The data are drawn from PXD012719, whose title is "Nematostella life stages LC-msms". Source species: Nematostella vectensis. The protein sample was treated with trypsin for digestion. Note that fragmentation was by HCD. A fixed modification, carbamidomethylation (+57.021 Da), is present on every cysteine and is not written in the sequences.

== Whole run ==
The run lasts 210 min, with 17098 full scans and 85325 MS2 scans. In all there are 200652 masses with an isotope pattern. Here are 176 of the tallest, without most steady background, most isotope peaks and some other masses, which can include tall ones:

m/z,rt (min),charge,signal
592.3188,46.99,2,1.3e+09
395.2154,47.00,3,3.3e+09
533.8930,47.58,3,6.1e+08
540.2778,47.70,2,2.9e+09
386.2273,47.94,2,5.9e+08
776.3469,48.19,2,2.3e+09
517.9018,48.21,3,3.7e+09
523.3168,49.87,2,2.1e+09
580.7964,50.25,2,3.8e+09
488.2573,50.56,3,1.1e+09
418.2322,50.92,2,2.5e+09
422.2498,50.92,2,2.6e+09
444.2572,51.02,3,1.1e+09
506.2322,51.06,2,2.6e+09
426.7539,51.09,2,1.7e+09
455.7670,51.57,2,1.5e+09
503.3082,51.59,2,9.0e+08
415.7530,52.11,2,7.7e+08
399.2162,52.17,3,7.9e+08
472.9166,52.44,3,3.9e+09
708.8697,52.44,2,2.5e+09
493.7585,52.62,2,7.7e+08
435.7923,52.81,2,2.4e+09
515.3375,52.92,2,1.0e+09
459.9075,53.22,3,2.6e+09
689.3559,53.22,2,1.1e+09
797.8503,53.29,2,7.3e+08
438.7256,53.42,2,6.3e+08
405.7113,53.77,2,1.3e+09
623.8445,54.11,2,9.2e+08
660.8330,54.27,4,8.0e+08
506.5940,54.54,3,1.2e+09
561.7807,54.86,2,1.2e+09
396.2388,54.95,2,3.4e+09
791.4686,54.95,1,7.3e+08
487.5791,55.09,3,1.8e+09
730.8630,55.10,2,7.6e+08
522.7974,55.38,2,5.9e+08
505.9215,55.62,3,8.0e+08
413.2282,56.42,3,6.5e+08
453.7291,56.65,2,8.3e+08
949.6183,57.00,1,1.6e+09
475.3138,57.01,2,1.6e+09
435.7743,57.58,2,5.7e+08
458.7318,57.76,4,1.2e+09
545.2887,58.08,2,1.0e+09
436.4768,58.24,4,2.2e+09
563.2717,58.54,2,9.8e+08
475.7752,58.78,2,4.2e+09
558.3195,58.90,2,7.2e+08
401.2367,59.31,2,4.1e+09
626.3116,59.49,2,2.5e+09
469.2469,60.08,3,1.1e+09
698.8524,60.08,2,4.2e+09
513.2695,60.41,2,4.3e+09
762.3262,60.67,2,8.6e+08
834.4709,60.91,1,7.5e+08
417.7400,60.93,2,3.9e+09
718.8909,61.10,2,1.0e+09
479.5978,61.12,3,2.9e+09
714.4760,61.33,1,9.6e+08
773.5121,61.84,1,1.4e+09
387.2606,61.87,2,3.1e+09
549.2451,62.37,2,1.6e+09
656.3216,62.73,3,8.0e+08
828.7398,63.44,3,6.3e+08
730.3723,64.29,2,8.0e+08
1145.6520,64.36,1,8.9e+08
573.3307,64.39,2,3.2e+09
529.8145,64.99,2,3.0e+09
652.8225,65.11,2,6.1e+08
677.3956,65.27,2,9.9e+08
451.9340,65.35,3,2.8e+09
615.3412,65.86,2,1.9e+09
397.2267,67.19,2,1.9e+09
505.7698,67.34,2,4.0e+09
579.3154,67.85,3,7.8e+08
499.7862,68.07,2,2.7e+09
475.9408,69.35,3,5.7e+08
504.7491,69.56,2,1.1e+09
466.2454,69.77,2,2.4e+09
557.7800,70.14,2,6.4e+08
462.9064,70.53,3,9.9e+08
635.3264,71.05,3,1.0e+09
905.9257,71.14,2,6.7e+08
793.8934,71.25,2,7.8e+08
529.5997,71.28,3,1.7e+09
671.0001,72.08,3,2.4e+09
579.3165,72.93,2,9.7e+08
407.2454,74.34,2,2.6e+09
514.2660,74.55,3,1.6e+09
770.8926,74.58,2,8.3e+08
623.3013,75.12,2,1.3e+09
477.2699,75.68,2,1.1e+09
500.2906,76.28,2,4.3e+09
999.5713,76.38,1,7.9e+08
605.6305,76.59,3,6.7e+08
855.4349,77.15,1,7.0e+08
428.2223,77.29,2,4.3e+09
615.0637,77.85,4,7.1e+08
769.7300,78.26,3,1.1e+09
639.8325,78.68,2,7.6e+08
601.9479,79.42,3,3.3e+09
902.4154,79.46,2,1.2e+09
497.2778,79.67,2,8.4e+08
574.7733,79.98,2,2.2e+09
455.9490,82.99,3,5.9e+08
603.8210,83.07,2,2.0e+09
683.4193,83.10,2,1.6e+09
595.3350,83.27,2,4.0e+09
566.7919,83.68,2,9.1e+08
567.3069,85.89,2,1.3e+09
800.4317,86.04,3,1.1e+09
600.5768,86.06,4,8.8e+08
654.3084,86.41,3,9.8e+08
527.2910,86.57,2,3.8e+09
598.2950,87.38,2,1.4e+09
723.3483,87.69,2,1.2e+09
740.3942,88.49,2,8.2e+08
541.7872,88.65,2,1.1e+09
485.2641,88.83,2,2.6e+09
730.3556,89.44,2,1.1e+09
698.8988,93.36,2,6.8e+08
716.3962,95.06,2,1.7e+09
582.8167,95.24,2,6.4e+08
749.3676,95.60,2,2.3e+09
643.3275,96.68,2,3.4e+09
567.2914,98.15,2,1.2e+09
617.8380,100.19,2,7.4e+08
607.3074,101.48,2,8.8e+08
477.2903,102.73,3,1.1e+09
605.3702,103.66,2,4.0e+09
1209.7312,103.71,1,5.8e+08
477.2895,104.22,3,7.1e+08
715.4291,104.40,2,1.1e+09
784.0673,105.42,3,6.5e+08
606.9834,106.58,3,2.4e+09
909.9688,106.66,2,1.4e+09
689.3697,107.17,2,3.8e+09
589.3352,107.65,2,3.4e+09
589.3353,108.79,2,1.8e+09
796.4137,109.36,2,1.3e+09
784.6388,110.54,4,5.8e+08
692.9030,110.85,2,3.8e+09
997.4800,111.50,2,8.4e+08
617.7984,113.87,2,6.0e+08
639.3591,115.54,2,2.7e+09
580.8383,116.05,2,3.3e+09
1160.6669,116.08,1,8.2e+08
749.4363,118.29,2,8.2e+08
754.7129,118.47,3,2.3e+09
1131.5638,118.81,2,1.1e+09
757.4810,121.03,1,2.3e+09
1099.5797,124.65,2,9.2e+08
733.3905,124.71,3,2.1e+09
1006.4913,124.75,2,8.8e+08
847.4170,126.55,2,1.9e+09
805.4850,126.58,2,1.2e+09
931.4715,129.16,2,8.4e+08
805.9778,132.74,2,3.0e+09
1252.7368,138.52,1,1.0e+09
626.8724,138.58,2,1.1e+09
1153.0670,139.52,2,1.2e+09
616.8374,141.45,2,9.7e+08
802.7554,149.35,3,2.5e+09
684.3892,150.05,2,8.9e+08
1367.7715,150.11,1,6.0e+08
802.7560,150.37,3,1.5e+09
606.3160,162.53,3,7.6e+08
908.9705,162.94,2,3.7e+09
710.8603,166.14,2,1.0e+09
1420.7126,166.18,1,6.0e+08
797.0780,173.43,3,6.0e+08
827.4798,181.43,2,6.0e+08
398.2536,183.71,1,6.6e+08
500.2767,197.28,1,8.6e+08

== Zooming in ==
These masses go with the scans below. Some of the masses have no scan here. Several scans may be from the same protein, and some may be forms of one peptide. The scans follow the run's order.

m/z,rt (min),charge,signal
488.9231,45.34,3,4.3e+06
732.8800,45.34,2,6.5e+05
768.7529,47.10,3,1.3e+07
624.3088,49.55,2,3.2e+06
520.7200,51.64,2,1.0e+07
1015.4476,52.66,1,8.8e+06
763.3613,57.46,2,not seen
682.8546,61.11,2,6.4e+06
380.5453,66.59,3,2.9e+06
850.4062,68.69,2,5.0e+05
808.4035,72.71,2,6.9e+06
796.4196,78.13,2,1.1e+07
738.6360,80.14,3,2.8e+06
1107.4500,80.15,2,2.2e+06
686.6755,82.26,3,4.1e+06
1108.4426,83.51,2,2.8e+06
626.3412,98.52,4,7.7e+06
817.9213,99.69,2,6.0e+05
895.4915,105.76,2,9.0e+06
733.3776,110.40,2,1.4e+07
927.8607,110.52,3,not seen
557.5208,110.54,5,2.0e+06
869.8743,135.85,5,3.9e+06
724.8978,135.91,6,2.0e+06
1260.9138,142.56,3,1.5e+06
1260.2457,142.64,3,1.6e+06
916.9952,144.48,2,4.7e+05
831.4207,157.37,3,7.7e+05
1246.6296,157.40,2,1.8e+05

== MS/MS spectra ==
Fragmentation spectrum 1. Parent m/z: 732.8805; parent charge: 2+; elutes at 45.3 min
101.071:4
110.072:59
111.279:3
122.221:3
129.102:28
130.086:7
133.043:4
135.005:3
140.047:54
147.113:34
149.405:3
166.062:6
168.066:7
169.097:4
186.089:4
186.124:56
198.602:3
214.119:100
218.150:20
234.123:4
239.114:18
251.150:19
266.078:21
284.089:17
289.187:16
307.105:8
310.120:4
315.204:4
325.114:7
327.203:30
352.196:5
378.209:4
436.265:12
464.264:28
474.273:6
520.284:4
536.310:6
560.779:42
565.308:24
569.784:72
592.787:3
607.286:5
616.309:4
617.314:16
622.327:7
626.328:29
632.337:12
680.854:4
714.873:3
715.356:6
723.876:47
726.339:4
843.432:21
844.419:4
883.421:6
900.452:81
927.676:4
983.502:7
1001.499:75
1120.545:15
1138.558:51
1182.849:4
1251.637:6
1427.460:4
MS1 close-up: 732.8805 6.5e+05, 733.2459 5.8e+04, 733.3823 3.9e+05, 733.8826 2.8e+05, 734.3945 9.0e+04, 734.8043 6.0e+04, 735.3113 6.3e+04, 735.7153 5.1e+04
Matched peaks:
- y_1 +K, 147.113
- y_2 +A, 218.150
- y_3 +A, 289.187
- y_7, 632.337
- y_9 +PN, 843.432
- y_10 +G, 900.452
- y_11 +T, 1001.499
- y_12 +H, 1138.558
- y_12²⁺, 569.784
- y_13 +I, 1251.637
- y_13²⁺, 626.328
- b_2 +NV, 214.119
- b_3 +I, 327.203
- b_4 +H, 464.264
- b_5 +T, 565.308
- b_6 +G, 622.327
- y_1-H2O, 129.102
- y_1-NH3, 130.086
- y_10-NH3, 883.421
- y_12-H2O, 1120.545
- y_12-H2O²⁺, 560.779
- y_13-H2O²⁺, 617.314
- a_2, 186.124
- a_4, 436.265
- precursor-H2O²⁺, 723.876
- internal-GQ, 186.089
- internal-HT, 239.114
- internal-IH, 251.150
- internal-IHT, 352.196
- immonium Q, 101.071
- immonium H, 110.072
Best match: NVIHTGPNGTGQAAK (99%)

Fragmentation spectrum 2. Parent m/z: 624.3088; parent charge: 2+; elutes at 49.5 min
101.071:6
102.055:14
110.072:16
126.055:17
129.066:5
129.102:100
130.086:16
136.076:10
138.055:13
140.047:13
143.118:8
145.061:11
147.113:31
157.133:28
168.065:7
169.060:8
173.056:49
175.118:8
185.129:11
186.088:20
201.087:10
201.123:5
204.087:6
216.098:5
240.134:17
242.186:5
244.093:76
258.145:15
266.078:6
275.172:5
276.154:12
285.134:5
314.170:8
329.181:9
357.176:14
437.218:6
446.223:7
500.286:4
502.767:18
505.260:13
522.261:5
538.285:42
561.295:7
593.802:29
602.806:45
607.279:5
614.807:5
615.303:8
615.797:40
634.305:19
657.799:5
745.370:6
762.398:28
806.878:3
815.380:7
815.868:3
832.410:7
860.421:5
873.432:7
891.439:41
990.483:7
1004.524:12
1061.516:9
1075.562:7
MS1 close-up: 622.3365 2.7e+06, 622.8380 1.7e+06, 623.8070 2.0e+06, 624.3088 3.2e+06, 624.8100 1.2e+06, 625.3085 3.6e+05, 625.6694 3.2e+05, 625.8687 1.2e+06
Matched peaks:
- y_1 +K, 147.113
- y_2 +E, 276.154
- y_4 +TQ, 505.260
- y_5 +E, 634.305
- y_6 +K, 762.398
- y_7 +E, 891.439
- y_7²⁺, 446.223
- y_8 +I, 1004.524
- y_8²⁺, 502.767
- y_9 +A, 1075.562
- y_9²⁺, 538.285
- b_1 +(carb)-E, 173.056
- b_2 +A, 244.093
- b_3 +I, 357.176
- y_1-H2O, 129.102
- y_1-NH3, 130.086
- y_2-H2O, 258.145
- y_6-NH3, 745.370
- y_7-H2O, 873.432
- y_7-H2O²⁺, 437.218
- a_1, 145.061
- a_2, 216.098
- a_3, 329.181
- precursor-H2O²⁺, 615.303
- precursor-NH3²⁺, 615.797
- internal-AI-CO, 157.133
- internal-AI, 185.129
- internal-AIE, 314.170
- immonium Q, 101.071
- immonium E, 102.055
Best match: (carb)-EAIEKETQEK (90%)

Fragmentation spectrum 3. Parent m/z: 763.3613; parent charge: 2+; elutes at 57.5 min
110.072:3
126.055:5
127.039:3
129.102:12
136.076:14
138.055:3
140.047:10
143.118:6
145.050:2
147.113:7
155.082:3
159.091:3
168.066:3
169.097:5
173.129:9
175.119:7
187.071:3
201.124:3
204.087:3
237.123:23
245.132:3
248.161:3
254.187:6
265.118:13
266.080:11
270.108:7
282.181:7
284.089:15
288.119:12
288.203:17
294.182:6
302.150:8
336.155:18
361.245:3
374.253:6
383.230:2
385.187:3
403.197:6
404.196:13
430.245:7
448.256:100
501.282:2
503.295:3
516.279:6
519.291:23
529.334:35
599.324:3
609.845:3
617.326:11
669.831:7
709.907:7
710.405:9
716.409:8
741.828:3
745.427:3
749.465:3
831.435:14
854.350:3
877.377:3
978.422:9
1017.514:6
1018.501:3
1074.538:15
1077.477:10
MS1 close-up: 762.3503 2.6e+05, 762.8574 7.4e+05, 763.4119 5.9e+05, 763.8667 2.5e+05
Matched peaks:
- y_1 +K, 147.113
- y_3 +PC, 404.196
- y_7, 877.377
- y_8 +T, 978.422
- y_9 +V, 1077.477
- b_2 +TY, 265.118
- b_3 +A, 336.155
- y_1-H2O, 129.102
- a_2, 237.123
- immonium Y, 136.076
Best match: TYAIVTSEQEPCK (99%)

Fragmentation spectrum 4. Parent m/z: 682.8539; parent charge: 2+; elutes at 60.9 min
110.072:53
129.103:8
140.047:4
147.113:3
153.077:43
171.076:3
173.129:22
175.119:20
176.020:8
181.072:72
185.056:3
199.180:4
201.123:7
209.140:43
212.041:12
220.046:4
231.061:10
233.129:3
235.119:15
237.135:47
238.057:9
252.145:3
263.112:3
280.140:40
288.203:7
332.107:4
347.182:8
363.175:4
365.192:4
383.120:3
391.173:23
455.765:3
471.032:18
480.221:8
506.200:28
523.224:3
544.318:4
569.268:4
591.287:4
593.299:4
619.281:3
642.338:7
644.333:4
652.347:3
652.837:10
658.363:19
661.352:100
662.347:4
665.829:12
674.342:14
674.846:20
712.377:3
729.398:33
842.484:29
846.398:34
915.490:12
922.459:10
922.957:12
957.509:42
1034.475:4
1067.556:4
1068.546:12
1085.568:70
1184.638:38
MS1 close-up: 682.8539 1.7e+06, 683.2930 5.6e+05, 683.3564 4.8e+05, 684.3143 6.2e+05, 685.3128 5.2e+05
Matched peaks:
- y_1 +R, 175.119
- y_2 +I, 288.203
- y_4 +QQ, 544.318
- y_5 +N, 658.363
- y_6 +A, 729.398
- y_7 +L, 842.484
- y_8 +D, 957.509
- y_9 +Q, 1085.568
- y_10 +V, 1184.638
- b_1 +(carb)-H, 181.072
- b_2 +V, 280.140
- b_4 +QD, 523.224
- y_6-NH3, 712.377
- y_9-H2O, 1067.556
- y_9-NH3, 1068.546
- b_3-NH3, 391.173
- b_4-NH3, 506.200
- b_5-NH3, 619.281
- a_1, 153.077
- a_2, 252.145
- precursor-NH3²⁺, 674.342
- immonium H, 110.072
- precursor-NH3²⁺ isotope, 674.846
Best match: (carb)-HVQDLANQQIR (85%)

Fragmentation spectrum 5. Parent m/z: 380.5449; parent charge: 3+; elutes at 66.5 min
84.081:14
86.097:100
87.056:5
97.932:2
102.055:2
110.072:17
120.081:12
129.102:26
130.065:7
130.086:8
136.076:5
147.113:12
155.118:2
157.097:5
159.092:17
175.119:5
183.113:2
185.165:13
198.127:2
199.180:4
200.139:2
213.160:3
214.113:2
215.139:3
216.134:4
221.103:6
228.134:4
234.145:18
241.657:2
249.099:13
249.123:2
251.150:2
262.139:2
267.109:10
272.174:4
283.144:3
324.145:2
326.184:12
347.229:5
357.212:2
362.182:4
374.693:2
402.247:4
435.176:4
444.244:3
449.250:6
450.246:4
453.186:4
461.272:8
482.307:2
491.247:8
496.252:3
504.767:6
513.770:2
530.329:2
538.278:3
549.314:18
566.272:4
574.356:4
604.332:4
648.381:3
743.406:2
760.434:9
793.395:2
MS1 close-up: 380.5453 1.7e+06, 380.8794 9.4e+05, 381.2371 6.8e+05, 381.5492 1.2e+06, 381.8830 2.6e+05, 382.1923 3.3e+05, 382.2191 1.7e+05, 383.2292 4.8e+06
Matched peaks: nothing assigned
Best match: none found

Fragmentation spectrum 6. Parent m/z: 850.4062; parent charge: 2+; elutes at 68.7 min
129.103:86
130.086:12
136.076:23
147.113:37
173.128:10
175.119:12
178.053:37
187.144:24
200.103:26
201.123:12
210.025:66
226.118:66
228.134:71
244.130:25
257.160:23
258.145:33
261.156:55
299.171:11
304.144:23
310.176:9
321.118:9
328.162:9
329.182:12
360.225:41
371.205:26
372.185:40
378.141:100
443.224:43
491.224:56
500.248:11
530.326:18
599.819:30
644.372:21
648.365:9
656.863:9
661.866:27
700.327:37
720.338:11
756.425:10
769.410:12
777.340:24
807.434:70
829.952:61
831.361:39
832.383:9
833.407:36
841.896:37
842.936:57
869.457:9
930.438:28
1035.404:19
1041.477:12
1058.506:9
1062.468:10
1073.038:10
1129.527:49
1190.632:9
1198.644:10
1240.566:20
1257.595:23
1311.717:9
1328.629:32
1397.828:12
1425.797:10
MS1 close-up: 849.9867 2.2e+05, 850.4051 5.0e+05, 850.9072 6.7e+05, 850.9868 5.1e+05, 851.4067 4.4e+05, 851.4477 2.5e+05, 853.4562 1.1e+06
Matched peaks:
- y_1 +K, 147.113
- y_3 +HS, 371.205
- y_4 +E, 500.248
- y_6 +AE, 700.327
- y_7 +M, 831.361
- y_8 +V, 930.438
- y_9 +Q, 1058.506
- y_10 +A, 1129.527
- y_11 +Q, 1257.595
- y_12 +A, 1328.629
- b_2 +(carb)-TV, 244.130
- b_3 +Q, 372.185
- b_4 +A, 443.224
- b_8, 869.457
- y_1-H2O, 129.103
- y_1-NH3, 130.086
- y_9-NH3, 1041.477
- y_11-NH3, 1240.566
- y_13-NH3²⁺, 720.338
- b_2-H2O, 226.118
- precursor-NH3²⁺, 841.896
- internal-VQA, 299.171
- internal-QAQ, 328.162
Best match: (carb)-TVQAQAQVMAEEHSK (90%)

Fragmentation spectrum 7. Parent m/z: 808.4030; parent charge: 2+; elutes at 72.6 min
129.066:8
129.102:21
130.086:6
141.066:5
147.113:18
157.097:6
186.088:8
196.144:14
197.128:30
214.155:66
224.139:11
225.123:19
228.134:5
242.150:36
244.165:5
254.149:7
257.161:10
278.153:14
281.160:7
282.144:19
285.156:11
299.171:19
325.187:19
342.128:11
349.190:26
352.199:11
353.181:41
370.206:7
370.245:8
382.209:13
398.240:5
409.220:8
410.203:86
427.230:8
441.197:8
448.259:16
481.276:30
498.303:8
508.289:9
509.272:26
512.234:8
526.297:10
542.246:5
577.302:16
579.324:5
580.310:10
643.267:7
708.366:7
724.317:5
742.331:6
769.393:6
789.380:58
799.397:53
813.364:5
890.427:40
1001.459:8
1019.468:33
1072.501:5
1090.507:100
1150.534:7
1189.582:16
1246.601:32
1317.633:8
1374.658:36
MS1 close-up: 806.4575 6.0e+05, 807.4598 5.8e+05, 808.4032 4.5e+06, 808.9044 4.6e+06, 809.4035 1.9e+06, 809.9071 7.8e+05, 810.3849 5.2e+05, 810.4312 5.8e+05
Matched peaks:
- y_1 +K, 147.113
- y_2 +M, 278.153
- y_3 +A, 349.190
- y_4 +V, 448.259
- y_5 +E, 577.302
- y_7 +PD, 789.380
- y_8 +T, 890.427
- y_9 +E, 1019.468
- y_10 +A, 1090.507
- y_11 +V, 1189.582
- y_12 +G, 1246.601
- y_13 +A, 1317.633
- y_14 +G, 1374.658
- b_2 +QL, 242.150
- b_3 +G, 299.171
- b_4 +A, 370.206
- b_5 +G, 427.230
- b_6 +V, 526.297
- y_1-H2O, 129.102
- y_1-NH3, 130.086
- y_9-H2O, 1001.459
- y_10-H2O, 1072.501
- b_2-H2O, 224.139
- b_2-NH3, 225.123
- b_3-H2O, 281.160
- b_3-NH3, 282.144
- b_4-H2O, 352.199
- b_4-NH3, 353.181
- b_5-H2O, 409.220
- b_5-NH3, 410.203
- b_6-H2O, 508.289
- b_6-NH3, 509.272
- b_7-H2O, 579.324
- b_7-NH3, 580.310
- b_8-H2O, 708.366
- b_12-H2O, 1150.534
- a_2, 214.155
- a_6, 498.303
- precursor-H2O²⁺, 799.397
- internal-GA, 129.066
- internal-GV, 157.097
- internal-GAG, 186.088
- internal-AGV, 228.134
- internal-GAGV, 285.156
- internal-PDE, 342.128
- internal-PDEV, 441.197
- internal-PDEVA, 512.234
Best match: QLGAGVAETPDEVAMK (99%)

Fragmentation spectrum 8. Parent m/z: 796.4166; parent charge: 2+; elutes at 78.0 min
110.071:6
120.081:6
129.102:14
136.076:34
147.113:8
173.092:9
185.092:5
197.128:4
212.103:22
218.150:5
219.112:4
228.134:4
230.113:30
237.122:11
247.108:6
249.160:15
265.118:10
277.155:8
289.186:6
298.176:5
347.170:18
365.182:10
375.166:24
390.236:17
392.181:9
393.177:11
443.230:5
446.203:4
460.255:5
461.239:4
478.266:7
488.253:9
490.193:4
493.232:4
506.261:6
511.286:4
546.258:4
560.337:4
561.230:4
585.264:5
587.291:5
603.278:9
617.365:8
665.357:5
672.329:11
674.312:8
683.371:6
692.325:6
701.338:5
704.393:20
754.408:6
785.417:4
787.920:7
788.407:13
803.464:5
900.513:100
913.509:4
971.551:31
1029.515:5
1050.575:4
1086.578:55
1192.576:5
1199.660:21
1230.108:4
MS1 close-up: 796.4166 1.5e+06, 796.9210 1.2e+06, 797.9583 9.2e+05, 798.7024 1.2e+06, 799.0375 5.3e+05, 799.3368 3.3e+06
Matched peaks:
- y_1 +K, 147.113
- y_2 +A, 218.150
- y_3 +A, 289.186
- y_4 +T, 390.236
- y_6 +GI, 560.337
- y_7 +G, 617.365
- y_8 +S, 704.393
- y_9 +V, 803.464
- y_10 +P, 900.513
- y_11 +A, 971.551
- y_12 +D, 1086.578
- y_13 +L, 1199.660
- b_3 +GAT, 230.113
- b_4 +Y, 393.177
- b_5 +L, 506.261
- b_7 +DA, 692.325
- y_1-H2O, 129.102
- b_3-H2O, 212.103
- b_4-H2O, 375.166
- b_5-H2O, 488.253
- b_6-H2O, 603.278
- b_7-H2O, 674.312
- a_4, 365.182
- a_5, 478.266
- internal-AT, 173.092
- internal-PV, 197.128
- internal-GGI, 228.134
- internal-TY-CO, 237.122
- internal-TY-H2O, 247.108
- internal-YL-CO, 249.160
- internal-TY, 265.118
- internal-YL, 277.155
- internal-YLD, 392.181
- internal-TYLD, 493.232
- internal-PVSGGI, 511.286
- immonium Y, 136.076
Best match: GATYLDAPVSGGITAAK (99%)

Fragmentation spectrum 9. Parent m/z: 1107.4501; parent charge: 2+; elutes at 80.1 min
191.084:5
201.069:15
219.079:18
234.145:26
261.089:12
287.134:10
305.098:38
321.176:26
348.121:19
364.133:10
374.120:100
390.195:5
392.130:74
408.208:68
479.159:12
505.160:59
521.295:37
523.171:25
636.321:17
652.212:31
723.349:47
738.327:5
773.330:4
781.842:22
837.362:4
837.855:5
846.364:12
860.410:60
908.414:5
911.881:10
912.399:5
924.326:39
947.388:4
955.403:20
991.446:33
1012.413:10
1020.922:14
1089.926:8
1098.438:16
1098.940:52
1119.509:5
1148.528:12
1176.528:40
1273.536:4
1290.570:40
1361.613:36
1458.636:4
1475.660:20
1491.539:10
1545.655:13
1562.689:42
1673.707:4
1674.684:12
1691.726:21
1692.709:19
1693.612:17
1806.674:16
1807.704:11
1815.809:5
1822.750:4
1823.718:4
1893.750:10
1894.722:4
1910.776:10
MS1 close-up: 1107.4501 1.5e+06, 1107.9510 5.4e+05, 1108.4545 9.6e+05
Matched peaks:
- y_2 +SK, 234.145
- y_3 +S, 321.176
- y_4 +S, 408.208
- y_5 +I, 521.295
- y_6 +D, 636.321
- y_7 +S, 723.349
- y_8 +H, 860.410
- y_9 +M, 991.446
- y_10 +Q, 1119.509
- y_11 +G, 1176.528
- y_12 +N, 1290.570
- y_13 +A, 1361.613
- y_14 +N, 1475.660
- y_14²⁺, 738.327
- y_15 +S, 1562.689
- y_15²⁺, 781.842
- y_16 +E, 1691.726
- y_16²⁺, 846.364
- y_17 +M, 1822.750
- y_17²⁺, 911.881
- y_18²⁺ +S, 955.403
- y_19²⁺ +M, 1020.922
- b_2 +(ac)-MM, 305.098
- b_3 +S, 392.130
- b_4 +M, 523.171
- b_5 +E, 652.212
- b_8 +SNA, 924.326
- b_13, 1491.539
- b_15 +SD, 1693.612
- b_16 +I, 1806.674
- b_17 +S, 1893.750
- y_4-H2O, 390.195
- y_12-NH3, 1273.536
- y_14-NH3, 1458.636
- y_15-NH3, 1545.655
- y_15-NH3²⁺, 773.330
- y_16-H2O, 1673.707
- y_16-NH3, 1674.684
- y_16-H2O²⁺, 837.362
- y_16-NH3²⁺, 837.855
- y_19-NH3²⁺, 1012.413
- b_3-H2O, 374.120
- b_4-H2O, 505.160
- a_3, 364.133
- precursor-H2O²⁺, 1098.438
- precursor-NH3²⁺, 1098.940
- internal-MS-CO, 191.084
- internal-MS-H2O, 201.069
- internal-MS, 219.079
- internal-ME, 261.089
- internal-SME, 348.121
- internal-MSME, 479.159
Best match: (ac)-MMSMESNANGQMHSDISSSK (99%)

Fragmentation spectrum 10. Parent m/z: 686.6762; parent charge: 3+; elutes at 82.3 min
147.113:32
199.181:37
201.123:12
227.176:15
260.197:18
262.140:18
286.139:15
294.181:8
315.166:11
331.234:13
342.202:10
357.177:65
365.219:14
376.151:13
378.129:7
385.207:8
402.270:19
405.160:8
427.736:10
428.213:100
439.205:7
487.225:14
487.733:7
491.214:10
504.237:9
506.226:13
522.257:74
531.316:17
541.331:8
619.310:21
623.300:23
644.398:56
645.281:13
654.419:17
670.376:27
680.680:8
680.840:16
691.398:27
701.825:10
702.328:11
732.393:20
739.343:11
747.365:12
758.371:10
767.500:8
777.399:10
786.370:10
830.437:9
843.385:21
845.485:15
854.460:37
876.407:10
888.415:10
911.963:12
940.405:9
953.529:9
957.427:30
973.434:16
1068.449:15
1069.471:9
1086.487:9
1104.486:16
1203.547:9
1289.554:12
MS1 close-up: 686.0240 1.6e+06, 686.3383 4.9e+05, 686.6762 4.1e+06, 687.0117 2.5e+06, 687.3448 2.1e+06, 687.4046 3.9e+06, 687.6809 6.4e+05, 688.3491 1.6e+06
Matched peaks:
- y_1 +K, 147.113
- y_2 +D, 262.140
- y_4 +PY, 522.257
- y_5 +T, 623.300
- y_6 +Y, 786.370
- y_7 +G, 843.385
- y_8 +N, 957.427
- b_2 +LI, 227.176
- b_6, 732.393
- b_7 +L, 845.485
- y_4-H2O, 504.237
- y_8-NH3, 940.405
- y_9-NH3, 1068.449
- a_2, 199.181
- precursor-H2O³⁺, 680.680
- internal-PYD, 376.151
- internal-DDF, 378.129
- internal-DDFL, 491.214
- internal-KDDF, 506.226
Best match: LIKDDFLQQNGYTPYDK (99%)
Probably mixed in: KADLLIISDNPHQMDAFK/3 at m/z 686.02, with y_2 294.181, b_3 315.166, y_3 365.219, b_5 541.331, b_6 654.419, y_6 739.343, b_7 767.500, y_7 876.407, y_11 1289.554

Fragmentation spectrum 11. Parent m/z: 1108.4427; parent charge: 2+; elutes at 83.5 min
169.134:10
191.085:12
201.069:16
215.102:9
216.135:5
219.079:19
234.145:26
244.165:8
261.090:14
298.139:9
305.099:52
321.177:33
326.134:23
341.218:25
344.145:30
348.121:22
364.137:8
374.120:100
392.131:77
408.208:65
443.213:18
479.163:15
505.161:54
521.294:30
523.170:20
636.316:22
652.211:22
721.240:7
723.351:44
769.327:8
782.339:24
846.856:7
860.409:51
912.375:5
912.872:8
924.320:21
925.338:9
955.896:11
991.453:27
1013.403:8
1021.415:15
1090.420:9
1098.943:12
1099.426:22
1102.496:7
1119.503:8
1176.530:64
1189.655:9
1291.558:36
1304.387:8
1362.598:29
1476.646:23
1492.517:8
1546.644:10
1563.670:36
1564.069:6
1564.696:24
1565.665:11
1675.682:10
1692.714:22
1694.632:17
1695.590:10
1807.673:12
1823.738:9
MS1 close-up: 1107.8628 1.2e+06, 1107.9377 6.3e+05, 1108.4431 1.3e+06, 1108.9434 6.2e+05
Compared with scan 9, this peptide measures about 1.99 Da heavier. Shared peaks include scan 9's y_4, y_5, y_6, y_7, y_8, y_9, y_10 and y_11. Shifted by that mass: scan 9's b_15 to 1695.590.
Matched peaks:
- y_2 +SK, 234.145
- y_3 +S, 321.177
- y_4 +S, 408.208
- y_5 +I, 521.294
- y_6 +D, 636.316
- y_7 +S, 723.351
- y_8 +H, 860.409
- y_9 +M, 991.453
- y_10 +Q, 1119.503
- y_11 +G, 1176.530
- b_15, 1695.590
- y_2-H2O, 216.135
- precursor-H2O²⁺, 1099.426
Best match: MMSME(co2)SNANGQMHSDISSSK (70%)

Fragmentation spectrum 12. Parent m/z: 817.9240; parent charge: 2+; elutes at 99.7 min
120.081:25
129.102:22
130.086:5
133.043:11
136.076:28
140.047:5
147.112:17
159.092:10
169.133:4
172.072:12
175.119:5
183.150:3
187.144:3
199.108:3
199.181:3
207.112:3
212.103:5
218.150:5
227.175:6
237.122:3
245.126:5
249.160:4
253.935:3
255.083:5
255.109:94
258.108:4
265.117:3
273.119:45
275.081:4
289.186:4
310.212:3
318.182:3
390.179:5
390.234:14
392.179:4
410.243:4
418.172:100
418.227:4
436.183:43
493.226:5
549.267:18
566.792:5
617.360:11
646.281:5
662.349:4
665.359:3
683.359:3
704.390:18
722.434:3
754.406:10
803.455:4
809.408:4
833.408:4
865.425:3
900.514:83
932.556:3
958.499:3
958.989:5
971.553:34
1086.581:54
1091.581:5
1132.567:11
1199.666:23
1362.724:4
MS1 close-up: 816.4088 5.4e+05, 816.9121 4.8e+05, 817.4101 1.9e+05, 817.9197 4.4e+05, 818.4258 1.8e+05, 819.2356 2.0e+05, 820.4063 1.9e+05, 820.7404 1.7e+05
Against scan 8, this peptide measures about 43.01 Da heavier. The peaks in common include scan 8's y_4, y_7, y_8, y_9, y_10, y_11, y_12 and y_13. Shifted by that mass: that scan's b_4 to 436.183, b_5 to 549.267.
Matched peaks:
- y_1 +K, 147.112
- y_2 +A, 218.150
- y_3 +A, 289.186
- y_4 +T, 390.234
- y_7 +GGI, 617.360
- y_8 +S, 704.390
- y_9 +V, 803.455
- y_10 +P, 900.514
- y_11 +A, 971.553
- y_12 +D, 1086.581
- y_13 +L, 1199.666
- y_14 +Y, 1362.724
- b_2 +(carb)-GA, 172.072
- b_3 +T, 273.119
- b_4 +Y, 436.183
- b_5 +L, 549.267
- y_1-H2O, 129.102
- y_1-NH3, 130.086
- b_3-H2O, 255.109
- b_4-H2O, 418.172
- b_6-H2O, 646.281
- a_3, 245.126
- precursor-NH3²⁺, 809.408
- internal-TY-CO, 237.122
- internal-TY, 265.117
- internal-YLD, 392.179
- internal-TYLD, 493.226
- immonium Y, 136.076
Best match: (carb)-GATYLDAPVSGGITAAK (90%)

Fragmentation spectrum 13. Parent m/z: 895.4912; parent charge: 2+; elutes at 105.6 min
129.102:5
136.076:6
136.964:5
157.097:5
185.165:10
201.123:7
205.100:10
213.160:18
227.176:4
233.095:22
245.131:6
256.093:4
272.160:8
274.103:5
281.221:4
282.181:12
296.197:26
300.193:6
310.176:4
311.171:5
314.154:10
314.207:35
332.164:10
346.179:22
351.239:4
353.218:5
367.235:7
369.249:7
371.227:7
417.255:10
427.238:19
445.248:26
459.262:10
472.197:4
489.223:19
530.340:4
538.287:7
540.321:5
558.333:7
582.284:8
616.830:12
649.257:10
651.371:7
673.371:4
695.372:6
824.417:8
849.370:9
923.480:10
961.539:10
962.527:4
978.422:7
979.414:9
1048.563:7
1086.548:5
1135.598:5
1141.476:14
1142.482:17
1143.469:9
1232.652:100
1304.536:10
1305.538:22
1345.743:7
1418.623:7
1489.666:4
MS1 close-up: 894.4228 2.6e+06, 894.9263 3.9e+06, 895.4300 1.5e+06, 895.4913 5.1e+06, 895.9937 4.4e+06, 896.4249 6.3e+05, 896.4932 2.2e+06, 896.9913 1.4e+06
Matched peaks:
- y_2 +YK, 310.176
- y_4 +EV, 538.287
- y_5 +I, 651.371
- y_8 +PNV, 961.539
- y_9 +S, 1048.563
- y_10 +S, 1135.598
- y_11 +P, 1232.652
- y_11²⁺, 616.830
- y_12 +L, 1345.743
- y_12²⁺, 673.371
- b_2 +IV, 213.160
- b_3 +T, 314.207
- b_4 +M, 445.248
- b_5 +L, 558.333
- y_1-H2O, 129.102
- b_3-H2O, 296.197
- b_4-H2O, 427.238
- b_5-H2O, 540.321
- a_2, 185.165
- a_4, 417.255
- a_5, 530.340
- internal-VT, 201.123
- internal-TM-CO, 205.100
- internal-TM, 233.095
- internal-ML, 245.131
- internal-PNV, 311.171
- internal-VTM-H2O, 314.154
- internal-VTM, 332.164
- internal-TML, 346.179
- immonium Y, 136.076
Best match: IVTMLPSSPNVIEVYK (99%)

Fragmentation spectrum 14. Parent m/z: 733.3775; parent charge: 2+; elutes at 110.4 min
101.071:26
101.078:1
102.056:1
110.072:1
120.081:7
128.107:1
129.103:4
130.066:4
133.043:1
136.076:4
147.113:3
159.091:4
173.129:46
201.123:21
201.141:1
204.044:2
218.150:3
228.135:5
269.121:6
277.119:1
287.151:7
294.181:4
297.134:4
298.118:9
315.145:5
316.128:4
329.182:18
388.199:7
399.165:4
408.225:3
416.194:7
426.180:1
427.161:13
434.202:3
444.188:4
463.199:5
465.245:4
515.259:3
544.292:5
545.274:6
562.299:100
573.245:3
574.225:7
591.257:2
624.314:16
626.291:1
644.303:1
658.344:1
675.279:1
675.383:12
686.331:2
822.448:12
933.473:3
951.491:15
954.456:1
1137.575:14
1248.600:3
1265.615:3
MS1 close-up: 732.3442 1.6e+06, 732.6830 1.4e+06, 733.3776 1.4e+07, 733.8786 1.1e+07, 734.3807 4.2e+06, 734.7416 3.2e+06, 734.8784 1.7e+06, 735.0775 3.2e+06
Matched peaks:
- y_1 +K, 147.113
- y_2 +F, 294.181
- y_3 +N, 408.225
- y_4 +G, 465.245
- y_5 +P, 562.299
- y_6 +I, 675.383
- y_7 +F, 822.448
- y_8 +E, 951.491
- y_9 +W, 1137.575
- y_10 +Q, 1265.615
- b_2 +TV, 201.123
- b_3 +Q, 329.182
- b_4 +W, 515.259
- b_5 +E, 644.303
- y_1-H2O, 129.103
- y_5-NH3, 545.274
- y_8-H2O, 933.473
- y_10-NH3, 1248.600
- y_10-H2O²⁺, 624.314
- b_5-H2O, 626.291
- a_2, 173.129
- internal-VQ, 228.135
- internal-EF, 277.119
- internal-QW-CO, 287.151
- internal-WE-H2O, 298.118
- internal-QW, 315.145
- internal-WE, 316.128
- internal-PGNF, 416.194
- internal-QWE-H2O, 426.180
- internal-QWE, 444.188
- internal-WEF, 463.199
- internal-QWEF, 591.257
- immonium Q, 101.071
- immonium E, 102.056
- immonium F, 120.081
- immonium W, 159.091
Best match: TVQWEFIPGNFK (99%)

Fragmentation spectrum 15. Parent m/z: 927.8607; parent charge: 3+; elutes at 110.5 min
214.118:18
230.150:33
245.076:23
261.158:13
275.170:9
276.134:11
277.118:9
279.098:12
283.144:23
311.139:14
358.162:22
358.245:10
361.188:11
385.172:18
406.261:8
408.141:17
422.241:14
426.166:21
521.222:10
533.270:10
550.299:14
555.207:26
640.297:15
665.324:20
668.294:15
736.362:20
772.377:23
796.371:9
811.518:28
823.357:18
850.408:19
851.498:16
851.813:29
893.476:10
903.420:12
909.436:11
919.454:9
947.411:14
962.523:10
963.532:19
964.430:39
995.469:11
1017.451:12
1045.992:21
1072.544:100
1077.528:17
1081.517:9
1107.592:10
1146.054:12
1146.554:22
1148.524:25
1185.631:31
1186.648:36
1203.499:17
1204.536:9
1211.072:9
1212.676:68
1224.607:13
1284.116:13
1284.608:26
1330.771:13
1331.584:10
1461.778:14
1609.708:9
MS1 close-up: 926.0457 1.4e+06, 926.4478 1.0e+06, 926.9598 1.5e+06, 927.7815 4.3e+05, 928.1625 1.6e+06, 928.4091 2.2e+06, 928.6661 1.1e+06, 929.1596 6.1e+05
Matched peaks:
- y_7, 811.518
- y_7²⁺, 406.261
- y_12, 1330.771
- y_13 +M, 1461.778
- y_17²⁺, 893.476
- y_21²⁺, 1107.592
- y_23²⁺ +PL, 1212.676
- b_2 +TK, 230.150
- b_3 +K, 358.245
Best match: TKKPLSVELGPGIMGSIFDGIQRPLK (90%)

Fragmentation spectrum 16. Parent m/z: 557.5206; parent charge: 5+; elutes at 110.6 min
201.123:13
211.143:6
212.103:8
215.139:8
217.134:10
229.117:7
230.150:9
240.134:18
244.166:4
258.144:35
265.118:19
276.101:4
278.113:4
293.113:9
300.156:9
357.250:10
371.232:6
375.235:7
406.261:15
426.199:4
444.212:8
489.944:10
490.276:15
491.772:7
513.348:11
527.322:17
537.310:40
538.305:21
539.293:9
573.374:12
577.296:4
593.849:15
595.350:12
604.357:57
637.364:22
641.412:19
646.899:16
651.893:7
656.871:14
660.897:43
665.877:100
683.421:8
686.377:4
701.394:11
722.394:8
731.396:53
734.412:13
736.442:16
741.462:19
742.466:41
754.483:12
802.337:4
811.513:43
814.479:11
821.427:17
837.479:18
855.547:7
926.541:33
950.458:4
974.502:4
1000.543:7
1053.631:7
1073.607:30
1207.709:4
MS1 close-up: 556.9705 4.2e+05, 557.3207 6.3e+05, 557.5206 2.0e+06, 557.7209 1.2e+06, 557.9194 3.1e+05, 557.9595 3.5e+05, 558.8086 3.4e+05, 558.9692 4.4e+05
Matched peaks:
- y_3 +PLK, 357.250
- y_4 +R, 513.348
- y_5 +Q, 641.412
- y_7 +GI, 811.513
- y_7²⁺, 406.261
- y_8 +D, 926.541
- y_9 +F, 1073.607
- y_9²⁺, 537.310
- y_10²⁺ +I, 593.849
- y_11²⁺ +S, 637.364
- y_12²⁺ +G, 665.877
- y_13²⁺ +M, 731.396
- b_2 +TK, 230.150
- b_7, 754.483
- b_10 +ELG, 1053.631
- b_10²⁺, 527.322
- b_12 +PG, 1207.709
- b_12²⁺, 604.357
- b_13²⁺ +I, 660.897
- y_12-H2O²⁺, 656.871
- y_13-H2O²⁺, 722.394
- b_12-H2O²⁺, 595.350
- b_13-H2O²⁺, 651.893
- internal-LS, 201.123
- internal-PL, 211.143
- internal-GPG, 212.103
- internal-VE, 229.117
- internal-GSI-H2O, 240.134
- internal-GSI, 258.144
- internal-MGS, 276.101
- internal-ELG, 300.156
Best match: TKKPLSVELGPGIMGSIFDGIQRPLK via the M+2 peak (99%)

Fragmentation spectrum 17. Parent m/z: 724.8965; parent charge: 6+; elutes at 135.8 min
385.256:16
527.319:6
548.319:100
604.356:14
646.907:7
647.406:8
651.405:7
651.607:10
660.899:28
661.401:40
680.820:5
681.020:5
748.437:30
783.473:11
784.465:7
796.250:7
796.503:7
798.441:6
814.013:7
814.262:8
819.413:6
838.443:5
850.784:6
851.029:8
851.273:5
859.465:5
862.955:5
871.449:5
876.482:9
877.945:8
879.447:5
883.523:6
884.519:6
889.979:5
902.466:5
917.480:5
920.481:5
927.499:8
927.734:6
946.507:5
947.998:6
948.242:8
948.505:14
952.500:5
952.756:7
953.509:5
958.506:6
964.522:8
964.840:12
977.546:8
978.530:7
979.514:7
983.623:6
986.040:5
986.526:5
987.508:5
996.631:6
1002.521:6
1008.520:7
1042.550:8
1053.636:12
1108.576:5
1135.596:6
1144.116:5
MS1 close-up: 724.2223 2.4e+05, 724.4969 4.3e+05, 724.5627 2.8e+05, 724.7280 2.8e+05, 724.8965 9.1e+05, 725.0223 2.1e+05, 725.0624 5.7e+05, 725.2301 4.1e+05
Matched peaks:
- y_3 +IPR, 385.256
- y_4 +Y, 548.319
- y_5 +I, 661.401
- y_6 +S, 748.437
- y_7 +Q, 876.482
- y_8 +T, 977.546
- y_9 +M, 1108.576
- y_25³⁺, 964.522
- b_8, 883.523
- b_10 +LG, 1053.636
- b_10²⁺, 527.319
- b_12²⁺ +PG, 604.356
- b_13²⁺ +I, 660.899
- b_16²⁺ +MGS, 798.441
- b_19²⁺ +IFD, 986.040
- y_7-NH3, 859.465
- y_15-NH3²⁺, 902.466
- b_8 isotope, 884.519
Best match: TKKPLSVELGPGIMGSIFDGIQRPLKDINEMTQSIYIPR via the M+2 peak (85%)

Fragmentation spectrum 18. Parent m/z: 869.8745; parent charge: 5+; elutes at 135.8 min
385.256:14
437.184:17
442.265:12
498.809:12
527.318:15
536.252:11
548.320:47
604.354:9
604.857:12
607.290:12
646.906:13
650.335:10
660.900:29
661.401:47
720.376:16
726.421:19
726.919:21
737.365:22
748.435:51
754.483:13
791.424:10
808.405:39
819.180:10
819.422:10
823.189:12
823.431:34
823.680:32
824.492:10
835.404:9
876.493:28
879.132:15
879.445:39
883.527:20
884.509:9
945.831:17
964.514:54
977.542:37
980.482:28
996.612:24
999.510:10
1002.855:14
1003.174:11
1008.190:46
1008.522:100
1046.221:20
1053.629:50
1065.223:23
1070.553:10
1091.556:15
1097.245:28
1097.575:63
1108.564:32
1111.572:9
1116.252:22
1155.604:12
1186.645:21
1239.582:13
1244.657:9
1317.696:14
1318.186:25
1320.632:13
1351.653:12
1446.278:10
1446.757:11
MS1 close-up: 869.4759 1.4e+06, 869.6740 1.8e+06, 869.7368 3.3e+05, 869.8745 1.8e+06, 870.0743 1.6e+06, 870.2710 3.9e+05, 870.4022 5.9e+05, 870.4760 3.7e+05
Matched peaks:
- y_3 +IPR, 385.256
- y_4 +Y, 548.320
- y_5 +I, 661.401
- y_6 +S, 748.435
- y_7 +Q, 876.493
- y_8 +T, 977.542
- y_11 +NEM, 1351.653
- y_20²⁺, 1186.645
- y_20³⁺, 791.424
- y_22²⁺ +FD, 1317.696
- y_25²⁺ +GSI, 1446.278
- y_25³⁺, 964.514
- y_26³⁺ +M, 1008.190
- y_29³⁺ +PGI, 1097.245
- y_30³⁺ +G, 1116.252
- b_7, 754.483
- b_8 +E, 883.527
- b_8²⁺, 442.265
- b_9 +L, 996.612
- b_9²⁺, 498.809
- b_10 +G, 1053.629
- b_10²⁺, 527.318
- b_12²⁺ +PG, 604.354
- b_13²⁺ +I, 660.900
- b_14²⁺ +M, 726.421
- y_9-NH3, 1091.556
- y_12-H2O, 1446.757
- b_12²⁺ isotope, 604.857
- b_14²⁺ isotope, 726.919
- y_26³⁺ isotope, 1008.522
- y_29³⁺ isotope, 1097.575
Best match: TKKPLSVELGPGIMGSIFDGIQRPLKDINEMTQSIYIPR via the M+3 peak (85%)

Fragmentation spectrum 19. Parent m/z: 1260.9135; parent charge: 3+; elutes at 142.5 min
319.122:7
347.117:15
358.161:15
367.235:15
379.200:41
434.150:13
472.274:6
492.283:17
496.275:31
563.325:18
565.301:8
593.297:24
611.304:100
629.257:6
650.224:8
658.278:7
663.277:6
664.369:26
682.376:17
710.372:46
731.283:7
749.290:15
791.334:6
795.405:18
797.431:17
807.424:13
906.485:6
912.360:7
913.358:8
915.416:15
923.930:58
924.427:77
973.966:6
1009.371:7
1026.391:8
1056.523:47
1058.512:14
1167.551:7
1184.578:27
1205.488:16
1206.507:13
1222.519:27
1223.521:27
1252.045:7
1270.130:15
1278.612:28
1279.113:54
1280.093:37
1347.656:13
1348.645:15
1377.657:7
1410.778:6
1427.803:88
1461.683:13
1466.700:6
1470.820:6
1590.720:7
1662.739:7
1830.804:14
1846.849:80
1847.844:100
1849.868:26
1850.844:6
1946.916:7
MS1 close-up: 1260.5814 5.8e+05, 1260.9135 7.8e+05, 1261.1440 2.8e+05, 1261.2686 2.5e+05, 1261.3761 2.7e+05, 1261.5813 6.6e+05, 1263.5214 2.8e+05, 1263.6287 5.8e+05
Matched peaks:
- y_3 +MTK, 379.200
- y_4 +L, 492.283
- y_5 +A, 563.325
- y_6 +T, 664.369
- y_7 +M, 795.405
- y_10 +GGF, 1056.523
- y_11 +Q, 1184.578
- y_12 +Y, 1347.656
- y_13 +N, 1461.683
- y_15 +SN, 1662.739
- y_17 +PS, 1846.849
- y_17²⁺, 923.930
- y_24²⁺, 1278.612
- b_2 +CW, 347.117
- b_3 +S, 434.150
- b_5 +SE, 650.224
- b_6 +V, 749.290
- b_7 +Y, 912.360
- b_8 +N, 1026.391
- b_10 +PV, 1222.519
- y_11-NH3, 1167.551
- y_17-NH3²⁺, 915.416
- b_6-H2O, 731.283
- b_8-NH3, 1009.371
- b_10-NH3, 1205.488
- a_2, 319.122
- internal-LED, 358.161
- internal-PGVL, 367.235
- internal-PGVLE, 496.275
- internal-PGVLED, 611.304
- internal-PSSNNY, 663.277
- b_7 isotope, 913.358
- y_17²⁺ isotope, 924.427
- b_10 isotope, 1223.521
- y_24²⁺ isotope, 1279.113
- y_17 isotope, 1847.844
Best match: CWSSEVYNPVPGVLEDVPSSNNYQGGFMTALMTK via the M+3 peak (95%)

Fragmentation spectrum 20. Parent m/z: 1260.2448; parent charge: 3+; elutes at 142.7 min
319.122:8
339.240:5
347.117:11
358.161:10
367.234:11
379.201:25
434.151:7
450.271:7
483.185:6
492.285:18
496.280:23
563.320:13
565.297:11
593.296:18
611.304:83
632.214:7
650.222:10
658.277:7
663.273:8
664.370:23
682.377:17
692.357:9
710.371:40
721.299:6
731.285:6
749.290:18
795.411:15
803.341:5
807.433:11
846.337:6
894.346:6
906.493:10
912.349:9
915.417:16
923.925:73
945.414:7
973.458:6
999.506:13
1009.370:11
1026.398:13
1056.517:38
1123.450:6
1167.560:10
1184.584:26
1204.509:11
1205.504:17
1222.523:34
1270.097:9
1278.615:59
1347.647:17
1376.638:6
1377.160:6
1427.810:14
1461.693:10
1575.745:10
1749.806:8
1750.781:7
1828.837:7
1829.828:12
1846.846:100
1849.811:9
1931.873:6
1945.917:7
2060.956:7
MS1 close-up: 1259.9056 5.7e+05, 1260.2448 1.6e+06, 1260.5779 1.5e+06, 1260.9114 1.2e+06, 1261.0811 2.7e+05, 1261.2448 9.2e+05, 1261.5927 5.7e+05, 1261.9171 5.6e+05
Matched peaks:
- y_3 +MTK, 379.201
- y_4 +L, 492.285
- y_5 +A, 563.320
- y_6 +T, 664.370
- y_7 +M, 795.411
- y_9 +GF, 999.506
- y_10 +G, 1056.517
- y_11 +Q, 1184.584
- y_12 +Y, 1347.647
- y_13 +N, 1461.693
- y_14 +N, 1575.745
- y_16 +SS, 1749.806
- y_17 +P, 1846.846
- y_17²⁺, 923.925
- y_18 +V, 1945.917
- y_18²⁺, 973.458
- y_19 +D, 2060.956
- y_24²⁺, 1278.615
- b_2 +CW, 347.117
- b_3 +S, 434.151
- b_5 +SE, 650.222
- b_6 +V, 749.290
- b_7 +Y, 912.349
- b_8 +N, 1026.398
- b_9 +P, 1123.450
- b_10 +V, 1222.523
- b_17, 1931.873
- y_11-NH3, 1167.560
- y_17-H2O, 1828.837
- y_17-NH3, 1829.828
- y_17-NH3²⁺, 915.417
- y_24-NH3²⁺, 1270.097
- b_5-H2O, 632.214
- b_6-H2O, 731.285
- b_7-H2O, 894.346
- b_8-NH3, 1009.370
- b_10-H2O, 1204.509
- b_10-NH3, 1205.504
- a_2, 319.122
- a_6, 721.299
- internal-LED, 358.161
- internal-PGVL, 367.234
- internal-PVPGV, 450.271
- internal-PGVLE, 496.280
- internal-PGVLED, 611.304
- internal-PSSNNY, 663.273
Best match: CWSSEVYNPVPGVLEDVPSSNNYQGGFMTALMTK via the M+1 peak (99%)

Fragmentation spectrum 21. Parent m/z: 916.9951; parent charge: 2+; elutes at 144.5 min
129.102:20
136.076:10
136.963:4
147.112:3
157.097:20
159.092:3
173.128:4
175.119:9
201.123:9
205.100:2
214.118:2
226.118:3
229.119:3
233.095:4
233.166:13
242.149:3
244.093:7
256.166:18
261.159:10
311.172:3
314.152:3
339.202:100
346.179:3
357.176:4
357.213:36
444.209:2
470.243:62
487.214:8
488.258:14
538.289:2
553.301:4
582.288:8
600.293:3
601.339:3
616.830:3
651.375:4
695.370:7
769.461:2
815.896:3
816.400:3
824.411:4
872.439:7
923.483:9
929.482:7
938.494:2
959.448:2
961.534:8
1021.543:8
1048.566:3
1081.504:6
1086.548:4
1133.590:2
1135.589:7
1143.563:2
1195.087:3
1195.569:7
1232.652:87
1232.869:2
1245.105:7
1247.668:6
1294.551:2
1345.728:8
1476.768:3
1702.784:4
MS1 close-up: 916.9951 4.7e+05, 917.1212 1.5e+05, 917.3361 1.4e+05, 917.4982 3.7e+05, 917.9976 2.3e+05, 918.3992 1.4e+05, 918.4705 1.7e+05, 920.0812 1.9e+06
Relative to scan 13, this peptide measures about 43.01 Da heavier. Recurring here: that scan's y_4, y_5, y_8, y_9, y_10, y_11, y_11²⁺ and y_12. Moved by the same mass: scan 13's b_2 to 256.166, b_3 to 357.213, b_4 to 488.258, b_5 to 601.339.
Matched peaks:
- y_1 +K, 147.112
- y_4 +EVY, 538.289
- y_5 +I, 651.375
- y_8 +PNV, 961.534
- y_9 +S, 1048.566
- y_10 +S, 1135.589
- y_11 +P, 1232.652
- y_11²⁺, 616.830
- y_12 +L, 1345.728
- y_13 +M, 1476.768
- b_1 +(carb)-I, 157.097
- b_2 +V, 256.166
- b_3 +T, 357.213
- b_4 +M, 488.258
- b_5 +L, 601.339
- b_3-H2O, 339.202
- b_4-H2O, 470.243
- a_1, 129.102
- internal-VT-CO, 173.128
- internal-VT, 201.123
- internal-TM-CO, 205.100
- internal-NV, 214.118
- internal-EV, 229.119
- internal-TM, 233.095
- internal-PNV, 311.172
- internal-TML, 346.179
- internal-PNVIE, 553.301
- internal-PSSPNV, 582.288
- immonium Y, 136.076
Best match: (carb)-IVTMLPSSPNVIEVYK (90%)

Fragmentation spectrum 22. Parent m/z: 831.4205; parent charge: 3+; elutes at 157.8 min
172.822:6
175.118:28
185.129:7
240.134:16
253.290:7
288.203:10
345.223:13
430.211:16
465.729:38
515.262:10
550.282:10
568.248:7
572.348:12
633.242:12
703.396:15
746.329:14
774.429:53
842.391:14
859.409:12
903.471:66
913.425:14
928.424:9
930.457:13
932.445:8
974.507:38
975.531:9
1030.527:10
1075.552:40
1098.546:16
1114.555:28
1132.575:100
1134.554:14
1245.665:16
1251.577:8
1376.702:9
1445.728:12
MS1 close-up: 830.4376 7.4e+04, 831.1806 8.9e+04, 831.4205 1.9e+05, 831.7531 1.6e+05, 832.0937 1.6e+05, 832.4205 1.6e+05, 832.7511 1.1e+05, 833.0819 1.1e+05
Matched peaks:
- y_1 +R, 175.118
- y_2 +I, 288.203
- y_3 +G, 345.223
- y_5 +NL, 572.348
- y_6 +M, 703.396
- y_7 +A, 774.429
- y_8 +E, 903.471
- y_9 +A, 974.507
- y_10 +T, 1075.552
- y_11 +G, 1132.575
- y_12 +I, 1245.665
- y_13 +M, 1376.702
- b_5, 633.242
- b_6 +L, 746.329
- b_7 +L, 859.409
- b_8 +A, 930.457
- y_11-H2O, 1114.555
- y_14-H2O, 1445.728
- b_7-NH3, 842.391
- b_8-NH3, 913.425
- b_10-H2O, 1098.546
- internal-LA, 185.129
- internal-AMNL, 430.211
Best match: ICNNMLLAVSMIGTAEAMNLGIR (99%)

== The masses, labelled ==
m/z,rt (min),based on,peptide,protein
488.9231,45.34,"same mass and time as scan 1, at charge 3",NVIHTGPNGTGQAAK,3-hydroxyisobutyrate dehydrogenase (A7RHX8)
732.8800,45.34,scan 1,NVIHTGPNGTGQAAK,3-hydroxyisobutyrate dehydrogenase (A7RHX8)
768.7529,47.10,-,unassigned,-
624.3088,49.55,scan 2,(carb)-EAIEKETQEK,Uncharacterized protein (A7SA31)
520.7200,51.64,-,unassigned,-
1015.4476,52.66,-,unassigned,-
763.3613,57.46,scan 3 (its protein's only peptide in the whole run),TYAIVTSEQEPCK,Cleavage and polyadenylation specificity factor subunit 1 (A7SP44) (rests on one peptide)
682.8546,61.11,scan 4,(carb)-HVQDLANQQIR,Uncharacterized protein (A7SA31)
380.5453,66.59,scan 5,unassigned,-
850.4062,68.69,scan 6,(carb)-TVQAQAQVMAEEHSK,Uncharacterized protein (A7SA31)
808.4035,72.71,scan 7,QLGAGVAETPDEVAMK,3-hydroxyisobutyrate dehydrogenase (A7RHX8)
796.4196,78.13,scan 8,GATYLDAPVSGGITAAK,3-hydroxyisobutyrate dehydrogenase (A7RHX8)
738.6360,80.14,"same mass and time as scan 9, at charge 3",(ac)-MMSMESNANGQMHSDISSSK,Uncharacterized protein (A7SA31)
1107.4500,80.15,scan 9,(ac)-MMSMESNANGQMHSDISSSK,Uncharacterized protein (A7SA31)
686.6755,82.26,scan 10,LIKDDFLQQNGYTPYDK,H(+)-transporting two-sector ATPase (A7SRN1)
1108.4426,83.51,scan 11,MMSME(co2)SNANGQMHSDISSSK (uncertain),"Uncharacterized protein (A7SA31), if the peptide is right"
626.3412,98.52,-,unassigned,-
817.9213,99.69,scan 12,(carb)-GATYLDAPVSGGITAAK,3-hydroxyisobutyrate dehydrogenase (A7RHX8)
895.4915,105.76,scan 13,IVTMLPSSPNVIEVYK,3-hydroxyisobutyrate dehydrogenase (A7RHX8)
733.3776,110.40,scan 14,TVQWEFIPGNFK,H(+)-transporting two-sector ATPase (A7SRN1)
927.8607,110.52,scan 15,TKKPLSVELGPGIMGSIFDGIQRPLK,H(+)-transporting two-sector ATPase (A7SRN1)
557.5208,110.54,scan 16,TKKPLSVELGPGIMGSIFDGIQRPLK via the M+2 peak,H(+)-transporting two-sector ATPase (A7SRN1)
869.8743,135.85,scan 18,TKKPLSVELGPGIMGSIFDGIQRPLKDINEMTQSIYIPR via the M+3 peak,H(+)-transporting two-sector ATPase (A7SRN1)
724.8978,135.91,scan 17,TKKPLSVELGPGIMGSIFDGIQRPLKDINEMTQSIYIPR via the M+2 peak,H(+)-transporting two-sector ATPase (A7SRN1)
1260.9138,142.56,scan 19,CWSSEVYNPVPGVLEDVPSSNNYQGGFMTALMTK via the M+3 peak,3-hydroxyisobutyrate dehydrogenase (A7RHX8)
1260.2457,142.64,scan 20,CWSSEVYNPVPGVLEDVPSSNNYQGGFMTALMTK via the M+1 peak,3-hydroxyisobutyrate dehydrogenase (A7RHX8)
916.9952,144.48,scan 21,(carb)-IVTMLPSSPNVIEVYK,3-hydroxyisobutyrate dehydrogenase (A7RHX8)
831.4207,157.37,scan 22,ICNNMLLAVSMIGTAEAMNLGIR,3-hydroxyisobutyrate dehydrogenase (A7RHX8)
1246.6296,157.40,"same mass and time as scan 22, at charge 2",ICNNMLLAVSMIGTAEAMNLGIR,3-hydroxyisobutyrate dehydrogenase (A7RHX8)

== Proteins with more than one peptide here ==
- Scans 1, 7, 8, 12, 13, 19, 20, 21 and 22: 6 peptides of 3-hydroxyisobutyrate dehydrogenase (NEMVEDRAFT_v1g178116, A7RHX8). These scans cover residues 73-88, 92-107, 144-160, 188-225 and 244-277 of its 327 residues.
- Scans 2, 4, 6 and 9: 4 peptides of Uncharacterized protein (NEMVEDRAFT_v1g243880, A7SA31). These scans cover residues 1-20, 87-97, 115-124 and 134-148 of its 302 residues. Scan 11 may belong here too.
- Scans 10, 14, 15, 16, 17 and 18: 4 peptides of H(+)-transporting two-sector ATPase (NEMVEDRAFT_v1g246966, A7SRN1). These scans cover residues 81-119, 129-140 and 512-528 of its 615 residues.